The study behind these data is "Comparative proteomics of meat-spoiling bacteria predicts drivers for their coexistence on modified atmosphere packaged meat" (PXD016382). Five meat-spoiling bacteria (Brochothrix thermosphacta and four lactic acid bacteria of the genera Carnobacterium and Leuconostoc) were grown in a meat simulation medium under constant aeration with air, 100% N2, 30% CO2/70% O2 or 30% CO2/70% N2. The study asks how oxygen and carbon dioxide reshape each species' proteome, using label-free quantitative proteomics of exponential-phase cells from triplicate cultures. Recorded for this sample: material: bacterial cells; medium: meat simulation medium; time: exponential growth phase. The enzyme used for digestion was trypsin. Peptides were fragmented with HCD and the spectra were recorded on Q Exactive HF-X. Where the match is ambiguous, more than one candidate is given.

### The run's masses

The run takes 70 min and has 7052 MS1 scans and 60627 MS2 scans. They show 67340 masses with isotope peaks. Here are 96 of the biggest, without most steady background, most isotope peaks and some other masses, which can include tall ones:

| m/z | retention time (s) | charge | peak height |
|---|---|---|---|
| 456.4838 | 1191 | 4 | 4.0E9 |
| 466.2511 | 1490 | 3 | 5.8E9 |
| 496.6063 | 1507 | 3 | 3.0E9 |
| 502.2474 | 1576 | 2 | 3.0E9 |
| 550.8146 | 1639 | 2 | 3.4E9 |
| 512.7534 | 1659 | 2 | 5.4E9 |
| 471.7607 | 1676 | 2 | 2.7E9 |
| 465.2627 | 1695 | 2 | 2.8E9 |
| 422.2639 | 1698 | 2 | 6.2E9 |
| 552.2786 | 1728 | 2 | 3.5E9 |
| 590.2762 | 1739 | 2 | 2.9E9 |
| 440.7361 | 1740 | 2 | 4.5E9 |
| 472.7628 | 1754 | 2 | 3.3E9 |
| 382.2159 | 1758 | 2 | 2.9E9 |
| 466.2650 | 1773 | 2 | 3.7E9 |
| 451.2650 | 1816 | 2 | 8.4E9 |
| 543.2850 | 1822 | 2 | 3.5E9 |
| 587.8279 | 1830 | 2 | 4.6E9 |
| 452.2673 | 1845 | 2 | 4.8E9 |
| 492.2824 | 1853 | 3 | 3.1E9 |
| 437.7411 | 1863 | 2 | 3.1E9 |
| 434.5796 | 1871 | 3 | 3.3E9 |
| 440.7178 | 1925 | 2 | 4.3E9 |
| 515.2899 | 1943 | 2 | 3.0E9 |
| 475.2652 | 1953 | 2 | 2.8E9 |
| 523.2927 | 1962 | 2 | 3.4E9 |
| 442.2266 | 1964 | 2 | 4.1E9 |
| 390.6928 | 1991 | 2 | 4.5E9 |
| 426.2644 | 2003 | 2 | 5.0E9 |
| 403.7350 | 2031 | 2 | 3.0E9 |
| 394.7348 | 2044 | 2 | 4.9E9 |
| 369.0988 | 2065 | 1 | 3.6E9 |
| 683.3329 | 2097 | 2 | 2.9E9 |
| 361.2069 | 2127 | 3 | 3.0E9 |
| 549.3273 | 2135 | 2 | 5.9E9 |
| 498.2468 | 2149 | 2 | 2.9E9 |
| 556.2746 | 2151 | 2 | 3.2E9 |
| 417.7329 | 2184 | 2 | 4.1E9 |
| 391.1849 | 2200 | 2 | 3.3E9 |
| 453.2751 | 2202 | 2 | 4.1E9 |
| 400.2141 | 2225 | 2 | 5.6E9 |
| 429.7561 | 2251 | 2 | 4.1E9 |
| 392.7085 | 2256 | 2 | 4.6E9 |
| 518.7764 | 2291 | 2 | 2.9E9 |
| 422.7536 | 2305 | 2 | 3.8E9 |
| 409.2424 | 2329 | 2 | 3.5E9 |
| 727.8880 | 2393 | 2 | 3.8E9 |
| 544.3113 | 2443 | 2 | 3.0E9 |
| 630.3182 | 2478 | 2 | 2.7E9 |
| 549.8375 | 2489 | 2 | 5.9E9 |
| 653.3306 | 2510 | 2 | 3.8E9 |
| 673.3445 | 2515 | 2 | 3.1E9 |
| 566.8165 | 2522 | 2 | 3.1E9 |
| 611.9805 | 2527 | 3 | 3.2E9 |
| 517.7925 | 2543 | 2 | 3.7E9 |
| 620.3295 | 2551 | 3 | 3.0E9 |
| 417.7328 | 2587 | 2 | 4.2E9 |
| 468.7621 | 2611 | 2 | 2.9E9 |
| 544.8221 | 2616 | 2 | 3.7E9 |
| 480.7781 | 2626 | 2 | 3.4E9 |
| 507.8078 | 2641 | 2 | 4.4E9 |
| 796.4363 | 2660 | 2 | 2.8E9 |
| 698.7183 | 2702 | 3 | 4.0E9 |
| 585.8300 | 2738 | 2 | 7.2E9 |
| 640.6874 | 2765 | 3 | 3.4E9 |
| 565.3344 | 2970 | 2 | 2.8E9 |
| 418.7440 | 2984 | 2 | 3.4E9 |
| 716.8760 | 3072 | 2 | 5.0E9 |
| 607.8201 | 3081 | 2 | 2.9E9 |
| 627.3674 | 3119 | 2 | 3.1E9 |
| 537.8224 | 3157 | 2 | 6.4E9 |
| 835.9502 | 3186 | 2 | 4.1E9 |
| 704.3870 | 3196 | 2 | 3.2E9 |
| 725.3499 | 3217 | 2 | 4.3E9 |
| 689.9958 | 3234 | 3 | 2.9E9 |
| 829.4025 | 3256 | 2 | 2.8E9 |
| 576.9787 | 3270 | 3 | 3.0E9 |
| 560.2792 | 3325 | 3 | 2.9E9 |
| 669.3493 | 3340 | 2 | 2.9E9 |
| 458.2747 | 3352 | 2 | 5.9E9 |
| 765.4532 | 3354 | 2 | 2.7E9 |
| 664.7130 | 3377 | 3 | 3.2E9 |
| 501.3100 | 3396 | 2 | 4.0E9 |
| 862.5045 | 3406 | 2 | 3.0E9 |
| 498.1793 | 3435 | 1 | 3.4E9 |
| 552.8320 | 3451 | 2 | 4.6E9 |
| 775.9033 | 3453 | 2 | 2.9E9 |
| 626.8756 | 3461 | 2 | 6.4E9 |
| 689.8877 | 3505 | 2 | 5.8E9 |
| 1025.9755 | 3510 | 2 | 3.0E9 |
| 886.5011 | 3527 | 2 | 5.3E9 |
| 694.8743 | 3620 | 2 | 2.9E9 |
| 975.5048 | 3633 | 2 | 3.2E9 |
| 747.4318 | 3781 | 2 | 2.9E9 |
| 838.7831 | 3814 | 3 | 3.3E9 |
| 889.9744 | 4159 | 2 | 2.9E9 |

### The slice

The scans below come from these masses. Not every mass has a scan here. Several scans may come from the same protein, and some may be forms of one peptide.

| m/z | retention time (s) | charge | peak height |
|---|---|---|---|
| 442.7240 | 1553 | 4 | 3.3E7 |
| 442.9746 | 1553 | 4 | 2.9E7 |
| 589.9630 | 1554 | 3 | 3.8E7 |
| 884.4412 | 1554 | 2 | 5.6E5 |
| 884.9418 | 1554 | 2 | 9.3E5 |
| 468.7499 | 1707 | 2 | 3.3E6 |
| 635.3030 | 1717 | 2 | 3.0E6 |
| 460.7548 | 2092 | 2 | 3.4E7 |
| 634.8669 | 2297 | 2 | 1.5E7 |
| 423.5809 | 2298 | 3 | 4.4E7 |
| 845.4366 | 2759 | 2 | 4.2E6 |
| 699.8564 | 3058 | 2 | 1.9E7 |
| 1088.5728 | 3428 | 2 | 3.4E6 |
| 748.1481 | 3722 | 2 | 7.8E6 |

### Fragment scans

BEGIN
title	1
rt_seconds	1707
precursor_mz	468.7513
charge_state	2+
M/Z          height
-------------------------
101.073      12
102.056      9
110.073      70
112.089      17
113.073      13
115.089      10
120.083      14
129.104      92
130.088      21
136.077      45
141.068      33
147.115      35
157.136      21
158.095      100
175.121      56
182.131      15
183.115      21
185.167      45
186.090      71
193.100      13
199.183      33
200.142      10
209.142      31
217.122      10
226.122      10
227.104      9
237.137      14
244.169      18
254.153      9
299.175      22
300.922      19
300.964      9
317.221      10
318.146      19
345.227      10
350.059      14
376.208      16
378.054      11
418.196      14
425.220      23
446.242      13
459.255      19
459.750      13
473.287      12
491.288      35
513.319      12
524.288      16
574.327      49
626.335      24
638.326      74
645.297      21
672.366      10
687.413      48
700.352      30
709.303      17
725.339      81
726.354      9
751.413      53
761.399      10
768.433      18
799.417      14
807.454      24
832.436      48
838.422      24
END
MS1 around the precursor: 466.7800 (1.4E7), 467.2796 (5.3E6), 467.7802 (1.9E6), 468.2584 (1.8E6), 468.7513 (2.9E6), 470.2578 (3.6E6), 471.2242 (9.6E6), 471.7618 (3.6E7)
Identified fragments:
147.115	y1
317.221	y3
491.288	y5
638.326	y6
751.413	y7
376.208	y7++
186.090	b2
299.175	b3
129.104	y1-H2O
130.088	y1-NH3
574.327	y6-CH4SO
687.413	y7-CH4SO
158.095	a2
Match: NAIM(+15.99)SSGIK
Confidence: 0.99
Other possibilities: -
Source protein: Phosphate acyltransferase (plsX, A0AB35FZZ6)

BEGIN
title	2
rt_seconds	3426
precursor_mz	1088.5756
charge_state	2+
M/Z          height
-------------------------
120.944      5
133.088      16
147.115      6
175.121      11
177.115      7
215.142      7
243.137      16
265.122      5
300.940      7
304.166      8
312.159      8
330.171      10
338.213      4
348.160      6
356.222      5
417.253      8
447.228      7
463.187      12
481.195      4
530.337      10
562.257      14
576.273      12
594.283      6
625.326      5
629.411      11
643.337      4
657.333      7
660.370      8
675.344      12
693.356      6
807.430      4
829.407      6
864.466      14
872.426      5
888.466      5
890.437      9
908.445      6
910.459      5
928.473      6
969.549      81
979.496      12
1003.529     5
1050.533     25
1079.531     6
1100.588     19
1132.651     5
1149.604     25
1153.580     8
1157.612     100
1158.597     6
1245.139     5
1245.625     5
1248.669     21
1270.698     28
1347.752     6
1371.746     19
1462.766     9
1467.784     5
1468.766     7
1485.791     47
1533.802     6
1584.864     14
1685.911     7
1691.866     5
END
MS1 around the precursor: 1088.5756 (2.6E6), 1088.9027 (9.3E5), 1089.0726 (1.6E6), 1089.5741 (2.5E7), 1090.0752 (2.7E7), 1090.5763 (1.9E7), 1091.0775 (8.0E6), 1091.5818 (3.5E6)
Identified fragments:
147.115	y1
660.370	y7
864.466	y9
979.496	y10
1050.533	y11
1149.604	y12
1248.669	y13
1347.752	y14
1462.766	y15
1533.802	y16
1691.866	y18
243.137	b2
356.222	b3
643.337	b6
829.407	b8
928.473	b9
338.213	b3-H2O
625.326	b6-H2O
910.459	b9-H2O
215.142	a2
Match: ELLEGTADVVVADGFSGNAALK
Confidence: 0.99
Other possibilities: -
Source protein: Phosphate acyltransferase (plsX, A0AB35FZZ6)
Likely co-fragmented peptide: IDTYTVNTIGMPQDVLIER, 2+, precursor 1089.58. Ions: y1 175.121, y2 304.166, b3 330.171, y3 417.253, y4 530.337, b5 594.283, b6 693.356, b8 908.445, y8 969.549, y9 1100.588, y10 1157.612, y11 1270.698, y12 1371.746, y13 1485.791, y14 1584.864, y15 1685.911

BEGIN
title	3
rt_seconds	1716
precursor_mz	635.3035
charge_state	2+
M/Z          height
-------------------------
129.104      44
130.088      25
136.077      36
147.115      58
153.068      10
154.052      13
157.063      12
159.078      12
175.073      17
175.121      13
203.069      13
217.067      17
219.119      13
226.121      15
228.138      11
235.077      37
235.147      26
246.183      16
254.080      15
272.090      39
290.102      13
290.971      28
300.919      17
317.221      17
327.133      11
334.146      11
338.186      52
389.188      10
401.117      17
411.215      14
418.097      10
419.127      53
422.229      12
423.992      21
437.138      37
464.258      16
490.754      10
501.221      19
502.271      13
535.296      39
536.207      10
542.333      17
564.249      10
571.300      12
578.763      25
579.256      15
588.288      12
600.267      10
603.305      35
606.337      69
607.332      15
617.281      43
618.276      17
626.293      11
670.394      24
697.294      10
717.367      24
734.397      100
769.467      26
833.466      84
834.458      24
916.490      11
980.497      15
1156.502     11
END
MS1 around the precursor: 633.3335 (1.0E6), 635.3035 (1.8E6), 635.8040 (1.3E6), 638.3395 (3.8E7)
Identified fragments:
147.115	y1
246.183	y2
317.221	y3
464.258	y4
535.296	y5
606.337	y6
734.397	y7
833.466	y8
980.497	y9
490.754	y9++
203.069	b2
290.102	b3
437.138	b4
536.207	b5
129.104	y1-H2O
130.088	y1-NH3
542.333	y6-CH4SO
670.394	y7-CH4SO
717.367	y7-NH3
769.467	y8-CH4SO
272.090	b3-H2O
419.127	b4-H2O
600.267	b6-CH4SO
175.073	a2
603.305	parent-CH4SO++
626.293	parent-H2O++
217.067	internal SM(+15.99)-H2O
228.138	internal VQ
235.077	internal SM(+15.99)
334.146	internal SM(+15.99)V
389.188	internal AM(+15.99)AV
Match: DSSM(+15.99)VQAAM(+15.99)AVK
Confidence: 0.99
Other possibilities: -
Source protein: Phosphate acyltransferase (plsX, A0AB35FZZ6)

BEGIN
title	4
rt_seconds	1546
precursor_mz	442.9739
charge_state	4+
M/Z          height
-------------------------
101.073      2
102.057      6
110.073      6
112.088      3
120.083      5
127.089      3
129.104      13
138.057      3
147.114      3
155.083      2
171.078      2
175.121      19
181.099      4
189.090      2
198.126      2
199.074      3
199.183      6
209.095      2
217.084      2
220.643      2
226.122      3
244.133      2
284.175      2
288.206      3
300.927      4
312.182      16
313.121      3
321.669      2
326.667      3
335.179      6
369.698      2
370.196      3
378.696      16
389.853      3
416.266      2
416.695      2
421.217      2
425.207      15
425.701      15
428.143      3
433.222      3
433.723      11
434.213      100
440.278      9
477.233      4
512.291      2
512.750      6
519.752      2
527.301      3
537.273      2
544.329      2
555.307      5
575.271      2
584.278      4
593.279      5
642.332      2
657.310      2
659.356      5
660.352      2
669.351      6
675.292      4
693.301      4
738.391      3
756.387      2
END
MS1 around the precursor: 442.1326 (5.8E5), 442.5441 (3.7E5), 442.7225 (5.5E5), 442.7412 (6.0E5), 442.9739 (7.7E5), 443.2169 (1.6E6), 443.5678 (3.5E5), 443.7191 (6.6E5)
Identified fragments:
147.114	y1
284.175	y2
593.279	y10++
657.310	y12++
512.291	b5
129.104	y1-H2O
519.752	y9-H2O++
584.278	y10-H2O++
199.183	a2
102.057	imm(E)
110.073	imm(H)
Match: LLNNGAEEDKGDEVHK picked at isotope +1
Confidence: 0.75
Other possibilities: LLNN(+0.98)GAEEDKGDEVHK (prob. 0.05)
The 1 Da shift has two readings: isotope or deamidation.
Source protein: Phosphate acyltransferase (plsX, A0AB35FZZ6), if the peptide is right

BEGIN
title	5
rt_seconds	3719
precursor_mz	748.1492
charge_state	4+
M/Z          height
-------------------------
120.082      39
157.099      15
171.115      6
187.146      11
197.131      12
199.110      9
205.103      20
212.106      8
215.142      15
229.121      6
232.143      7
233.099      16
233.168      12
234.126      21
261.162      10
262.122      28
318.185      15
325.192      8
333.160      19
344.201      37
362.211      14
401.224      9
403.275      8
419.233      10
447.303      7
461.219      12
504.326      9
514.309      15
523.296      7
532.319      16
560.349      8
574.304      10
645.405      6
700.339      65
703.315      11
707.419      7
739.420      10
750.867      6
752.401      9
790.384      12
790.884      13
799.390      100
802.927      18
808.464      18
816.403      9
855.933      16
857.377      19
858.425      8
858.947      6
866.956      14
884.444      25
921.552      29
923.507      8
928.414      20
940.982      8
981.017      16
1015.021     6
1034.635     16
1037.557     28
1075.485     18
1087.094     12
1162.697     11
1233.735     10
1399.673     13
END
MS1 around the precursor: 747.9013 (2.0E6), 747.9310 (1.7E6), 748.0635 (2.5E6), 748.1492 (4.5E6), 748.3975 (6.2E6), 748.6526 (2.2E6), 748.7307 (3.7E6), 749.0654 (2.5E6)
Identified fragments:
419.233	y4
532.319	y5
752.401	y13++
802.927	y14++
866.956	y15++
923.507	y16++
981.017	y17++
1037.557	y18++
1087.094	y19++
233.099	b2
461.219	b4
703.315	b6
816.403	b7
401.224	y4-H2O
514.309	y5-H2O
205.103	a2
318.185	a3
Match: TMIDNQLVLDIQTYITAHKEELQSGK picked at isotope +1
Confidence: 0.90
Other possibilities: -
Source protein: Phosphate acyltransferase (plsX, A0AB35FZZ6)

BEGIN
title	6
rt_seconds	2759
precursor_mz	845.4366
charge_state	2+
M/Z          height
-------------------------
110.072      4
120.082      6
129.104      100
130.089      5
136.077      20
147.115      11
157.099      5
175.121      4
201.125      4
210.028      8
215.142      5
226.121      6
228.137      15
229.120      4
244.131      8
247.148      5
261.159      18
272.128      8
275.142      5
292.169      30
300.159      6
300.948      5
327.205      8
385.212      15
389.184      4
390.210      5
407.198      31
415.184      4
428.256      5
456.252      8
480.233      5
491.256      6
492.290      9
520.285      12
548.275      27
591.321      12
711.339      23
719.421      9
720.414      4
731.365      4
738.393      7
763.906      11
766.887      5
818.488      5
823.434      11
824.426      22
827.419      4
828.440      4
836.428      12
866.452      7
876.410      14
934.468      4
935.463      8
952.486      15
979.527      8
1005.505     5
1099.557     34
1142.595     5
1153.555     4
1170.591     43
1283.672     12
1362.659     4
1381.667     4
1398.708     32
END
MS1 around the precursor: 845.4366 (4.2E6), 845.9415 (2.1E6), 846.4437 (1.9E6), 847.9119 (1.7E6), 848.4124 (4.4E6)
Identified fragments:
147.115	y1
261.159	y2
491.256	y4
548.275	y5
711.339	y6
824.426	y7
952.486	y8
1099.557	y9
1170.591	y10
1283.672	y11
1398.708	y12
763.906	y13++
292.169	b2
407.198	b3
520.285	b4
591.321	b5
738.393	b6
866.452	b7
1142.595	b9
129.104	y1-H2O
130.089	y1-NH3
244.131	y2-NH3
934.468	y8-H2O
935.463	y8-NH3
275.142	b2-NH3
389.184	b3-H2O
492.290	a4
836.428	parent-H2O++
201.125	internal DI-CO
229.120	internal DI
300.159	internal DIA
428.256	internal KDIA
120.082	imm(F)
136.077	imm(Y)
Match: YKDIAFQLYGTENK
Confidence: 0.99
Other possibilities: -
Source protein: Phosphate acyltransferase (plsX, A0AB35FZZ6)

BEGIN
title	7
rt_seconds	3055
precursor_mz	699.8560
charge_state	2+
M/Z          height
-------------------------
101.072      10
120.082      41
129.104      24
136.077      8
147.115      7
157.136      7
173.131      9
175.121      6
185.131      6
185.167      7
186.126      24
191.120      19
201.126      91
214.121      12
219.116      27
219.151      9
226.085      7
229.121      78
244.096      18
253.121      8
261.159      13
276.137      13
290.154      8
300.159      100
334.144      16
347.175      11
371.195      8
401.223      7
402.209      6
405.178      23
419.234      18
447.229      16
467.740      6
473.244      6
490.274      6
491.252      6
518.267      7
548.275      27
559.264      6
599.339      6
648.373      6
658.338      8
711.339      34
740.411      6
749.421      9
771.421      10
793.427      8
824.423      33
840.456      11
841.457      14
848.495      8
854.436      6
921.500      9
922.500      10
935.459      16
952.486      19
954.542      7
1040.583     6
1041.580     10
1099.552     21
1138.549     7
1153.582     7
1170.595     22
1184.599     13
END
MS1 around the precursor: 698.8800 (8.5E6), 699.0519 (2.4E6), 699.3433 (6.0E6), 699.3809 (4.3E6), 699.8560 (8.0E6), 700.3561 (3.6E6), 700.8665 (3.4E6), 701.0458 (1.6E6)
Against scan 6, this peptide measures about 291.16 Da lighter. Recurring here: that scan's y2, y4, y5, y6, y7, y8, y9 and y10. Shifted by that mass: that scan's b4 to 229.121 (b2 here), b5 to 300.159 (b3 here), b6 to 447.229 (b4 here).
Identified fragments:
147.115	y1
261.159	y2
491.252	y4
548.275	y5
711.339	y6
824.423	y7
952.486	y8
1099.552	y9
1170.595	y10
229.121	b2
300.159	b3
447.229	b4
1138.549	b10
129.104	y1-H2O
473.244	y4-H2O
935.459	y8-NH3
467.740	y8-H2O++
201.126	a2
419.234	a4
157.136	internal IA-CO
185.131	internal IA
191.120	internal AF-CO
219.116	internal AF
226.085	internal EN-H2O
244.096	internal EN
276.137	internal FQ
347.175	internal AFQ
101.072	imm(Q)
120.082	imm(F)
136.077	imm(Y)
Match: DIAFQLYGTENK
Confidence: 0.99
Other possibilities: -
Source protein: Phosphate acyltransferase (plsX, A0AB35FZZ6)

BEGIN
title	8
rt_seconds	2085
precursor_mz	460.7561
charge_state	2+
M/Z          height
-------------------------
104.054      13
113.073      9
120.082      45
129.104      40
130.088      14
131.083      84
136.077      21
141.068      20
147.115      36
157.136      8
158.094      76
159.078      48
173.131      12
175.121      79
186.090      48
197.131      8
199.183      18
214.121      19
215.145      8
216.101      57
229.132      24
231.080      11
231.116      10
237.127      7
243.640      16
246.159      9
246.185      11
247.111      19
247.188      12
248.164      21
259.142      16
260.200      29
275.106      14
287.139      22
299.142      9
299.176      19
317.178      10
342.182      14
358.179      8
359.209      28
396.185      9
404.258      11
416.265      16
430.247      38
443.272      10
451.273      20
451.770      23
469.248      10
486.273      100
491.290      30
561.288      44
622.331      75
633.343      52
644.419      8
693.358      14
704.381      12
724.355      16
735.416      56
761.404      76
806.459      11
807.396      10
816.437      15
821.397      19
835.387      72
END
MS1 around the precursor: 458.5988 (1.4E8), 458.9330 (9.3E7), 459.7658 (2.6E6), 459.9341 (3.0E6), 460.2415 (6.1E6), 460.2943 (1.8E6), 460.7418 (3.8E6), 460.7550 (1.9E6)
Against scan 1, the neutral mass is about 15.99 Da lighter. The peaks in common include scan 1's b2, b3, y1 and y5. Shifted by that mass: that scan's y6 to 622.331, y7 to 735.416.
Identified fragments:
147.115	y1
260.200	y2
404.258	y4
491.290	y5
622.331	y6
735.416	y7
806.459	y8
186.090	b2
299.176	b3
129.104	y1-H2O
130.088	y1-NH3
359.209	y7-H2O++
158.094	a2
104.054	imm(M)
Match: NAIMSSGIK
Confidence: 0.90
Other possibilities: -
Source protein: Phosphate acyltransferase (plsX, A0AB35FZZ6)

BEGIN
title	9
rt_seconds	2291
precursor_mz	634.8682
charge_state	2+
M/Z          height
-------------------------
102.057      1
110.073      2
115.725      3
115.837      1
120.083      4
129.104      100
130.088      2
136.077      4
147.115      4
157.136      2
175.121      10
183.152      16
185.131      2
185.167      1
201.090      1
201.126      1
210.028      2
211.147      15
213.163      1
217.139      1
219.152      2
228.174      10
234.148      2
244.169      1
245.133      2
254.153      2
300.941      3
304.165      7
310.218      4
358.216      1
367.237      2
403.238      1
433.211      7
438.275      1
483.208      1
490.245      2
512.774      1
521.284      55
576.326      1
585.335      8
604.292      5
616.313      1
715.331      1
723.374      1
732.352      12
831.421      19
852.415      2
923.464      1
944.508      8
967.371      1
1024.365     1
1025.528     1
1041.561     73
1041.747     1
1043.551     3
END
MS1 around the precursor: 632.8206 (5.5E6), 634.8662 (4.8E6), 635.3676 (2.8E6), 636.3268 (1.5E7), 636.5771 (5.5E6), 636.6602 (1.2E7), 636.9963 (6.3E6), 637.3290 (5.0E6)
Identified fragments:
175.121	y1
304.165	y2
490.245	y3
604.292	y4
732.352	y5
831.421	y6
944.508	y7
1041.561	y8
521.284	y8++
585.335	y9++
228.174	b2
715.331	y5-NH3
512.774	y8-NH3++
576.326	y9-H2O++
211.147	b2-NH3
185.167	internal LV-CO
213.163	internal LV
310.218	internal PLV
438.275	internal PLVQ
102.057	imm(E)
Match: VKPLVQNWER
Confidence: 0.99
Other possibilities: -
Source protein: Phosphate acyltransferase (plsX, A0AB35FZZ6)

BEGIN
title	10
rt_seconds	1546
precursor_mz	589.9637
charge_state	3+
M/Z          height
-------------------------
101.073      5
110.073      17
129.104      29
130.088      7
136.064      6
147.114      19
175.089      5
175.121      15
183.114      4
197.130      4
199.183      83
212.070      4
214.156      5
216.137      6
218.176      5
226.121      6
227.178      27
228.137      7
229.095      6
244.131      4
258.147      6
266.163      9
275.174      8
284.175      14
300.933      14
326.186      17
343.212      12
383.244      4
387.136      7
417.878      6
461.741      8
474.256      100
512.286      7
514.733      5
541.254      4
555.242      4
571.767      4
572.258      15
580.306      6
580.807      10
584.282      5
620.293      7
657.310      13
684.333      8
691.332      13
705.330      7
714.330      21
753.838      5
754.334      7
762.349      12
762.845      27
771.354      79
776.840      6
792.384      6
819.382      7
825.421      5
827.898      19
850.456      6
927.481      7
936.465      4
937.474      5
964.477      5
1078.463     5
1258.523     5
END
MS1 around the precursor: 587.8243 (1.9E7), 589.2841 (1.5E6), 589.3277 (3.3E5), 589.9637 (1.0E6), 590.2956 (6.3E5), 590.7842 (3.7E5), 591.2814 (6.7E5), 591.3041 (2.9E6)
Identified fragments:
147.114	y1
284.175	y2
383.244	y3
684.333	y6
657.310	y12++
714.330	y13++
771.354	y14++
827.898	y15++
227.178	b2
512.286	b5
129.104	y1-H2O
130.088	y1-NH3
266.163	y2-H2O
705.330	y13-H2O++
762.349	y14-H2O++
762.845	y14-NH3++
819.382	y15-NH3++
620.293	b12-NH3++
199.183	a2
584.282	parent-NH3+++
216.137	internal DK-CO
228.137	internal LN
229.095	internal NN
244.131	internal DK
110.073	imm(H)
Match: LLNNGAEEDKGDEVHK
Confidence: 0.99
Other possibilities: -
Source protein: Phosphate acyltransferase (plsX, A0AB35FZZ6)

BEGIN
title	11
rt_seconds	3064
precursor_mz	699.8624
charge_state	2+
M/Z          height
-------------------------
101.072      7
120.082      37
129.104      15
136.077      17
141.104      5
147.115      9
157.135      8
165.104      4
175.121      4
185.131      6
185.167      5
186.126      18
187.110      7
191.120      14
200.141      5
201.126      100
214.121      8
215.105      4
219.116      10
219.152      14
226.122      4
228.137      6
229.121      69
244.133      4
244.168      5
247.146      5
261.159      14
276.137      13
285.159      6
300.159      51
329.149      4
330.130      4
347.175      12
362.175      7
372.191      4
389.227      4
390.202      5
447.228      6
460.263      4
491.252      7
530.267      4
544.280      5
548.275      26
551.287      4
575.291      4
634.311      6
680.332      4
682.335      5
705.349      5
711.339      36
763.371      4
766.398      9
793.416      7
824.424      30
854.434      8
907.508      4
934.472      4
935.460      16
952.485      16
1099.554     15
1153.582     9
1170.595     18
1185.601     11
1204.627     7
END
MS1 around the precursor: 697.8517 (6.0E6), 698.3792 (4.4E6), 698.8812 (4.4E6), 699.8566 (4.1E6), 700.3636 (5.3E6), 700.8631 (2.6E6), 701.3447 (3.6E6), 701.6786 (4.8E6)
The same precursor as scan 7 and at about the same time. Shared peaks include that scan's y2, y4, y5, y6, y7, y8, y9 and y10.
Identified fragments:
147.115	y1
261.159	y2
390.202	y3
491.252	y4
548.275	y5
711.339	y6
824.424	y7
952.485	y8
1099.554	y9
1170.595	y10
229.121	b2
300.159	b3
447.228	b4
575.291	b5
129.104	y1-H2O
244.133	y2-NH3
372.191	y3-H2O
530.267	y5-H2O
934.472	y8-H2O
935.460	y8-NH3
201.126	a2
157.135	internal IA-CO
185.131	internal IA
191.120	internal AF-CO
219.116	internal AF
276.137	internal FQ
347.175	internal AFQ
460.263	internal IAFQ
101.072	imm(Q)
120.082	imm(F)
136.077	imm(Y)
Match: DIAFQLYGTENK
Confidence: 0.90
Other possibilities: -
Source protein: Phosphate acyltransferase (plsX, A0AB35FZZ6)

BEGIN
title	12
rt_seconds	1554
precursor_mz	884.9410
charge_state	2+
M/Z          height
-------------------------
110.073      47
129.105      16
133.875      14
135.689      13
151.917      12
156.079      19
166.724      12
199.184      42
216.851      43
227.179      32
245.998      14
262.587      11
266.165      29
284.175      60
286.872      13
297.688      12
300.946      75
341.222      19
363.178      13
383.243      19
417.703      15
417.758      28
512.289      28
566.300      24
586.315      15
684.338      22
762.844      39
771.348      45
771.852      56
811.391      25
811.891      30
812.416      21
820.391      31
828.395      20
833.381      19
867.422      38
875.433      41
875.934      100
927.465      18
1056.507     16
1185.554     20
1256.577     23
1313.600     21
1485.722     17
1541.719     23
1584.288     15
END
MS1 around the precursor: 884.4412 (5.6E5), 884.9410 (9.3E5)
Identified fragments:
284.175	y2
383.243	y3
684.338	y6
927.465	y8
1056.507	y9
1185.554	y10
1313.600	y12
1541.719	y14
771.348	y14++
227.179	b2
341.222	b3
512.289	b5
1256.577	b12
811.391	b15++
129.105	y1-H2O
266.165	y2-H2O
762.844	y14-NH3++
566.300	b6-NH3
199.184	a2
875.433	parent-H2O++
875.934	parent-NH3++
110.073	imm(H)
771.852	y14++ iso1
811.891	b15++ iso1
Match: LLNNGAEEDKGDEVHK picked at isotope +1
Confidence: 0.95
Other possibilities: -
Source protein: Phosphate acyltransferase (plsX, A0AB35FZZ6)

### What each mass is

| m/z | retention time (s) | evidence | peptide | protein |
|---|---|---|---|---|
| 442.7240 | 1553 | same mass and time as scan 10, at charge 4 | LLNNGAEEDKGDEVHK | plsX |
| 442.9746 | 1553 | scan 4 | LLNNGAEEDKGDEVHK picked at isotope +1 (uncertain) | plsX, if the peptide is right |
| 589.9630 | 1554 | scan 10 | LLNNGAEEDKGDEVHK | plsX |
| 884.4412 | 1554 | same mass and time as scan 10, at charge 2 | LLNNGAEEDKGDEVHK | plsX |
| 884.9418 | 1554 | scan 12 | LLNNGAEEDKGDEVHK picked at isotope +1 | plsX |
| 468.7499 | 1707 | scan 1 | NAIM(+15.99)SSGIK | plsX |
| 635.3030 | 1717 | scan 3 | DSSM(+15.99)VQAAM(+15.99)AVK | plsX |
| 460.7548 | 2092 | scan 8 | NAIMSSGIK | plsX |
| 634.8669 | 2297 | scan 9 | VKPLVQNWER | plsX |
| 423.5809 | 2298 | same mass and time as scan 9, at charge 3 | VKPLVQNWER | plsX |
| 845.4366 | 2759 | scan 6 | YKDIAFQLYGTENK | plsX |
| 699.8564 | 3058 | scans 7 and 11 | DIAFQLYGTENK | plsX |
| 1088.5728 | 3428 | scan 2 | ELLEGTADVVVADGFSGNAALK | plsX |
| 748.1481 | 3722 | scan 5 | TMIDNQLVLDIQTYITAHKEELQSGK picked at isotope +1 | plsX |

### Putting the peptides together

- Scans 1, 2, 3, 5, 6, 7, 8, 9, 10, 11 and 12: 8 peptides of Phosphate acyltransferase (plsX, A0AB35FZZ6). These scans cover residues 28-51, 76-87, 176-191, 213-234, 249-257 and 314-339 of its 348 residues. Scan 4 may belong here too.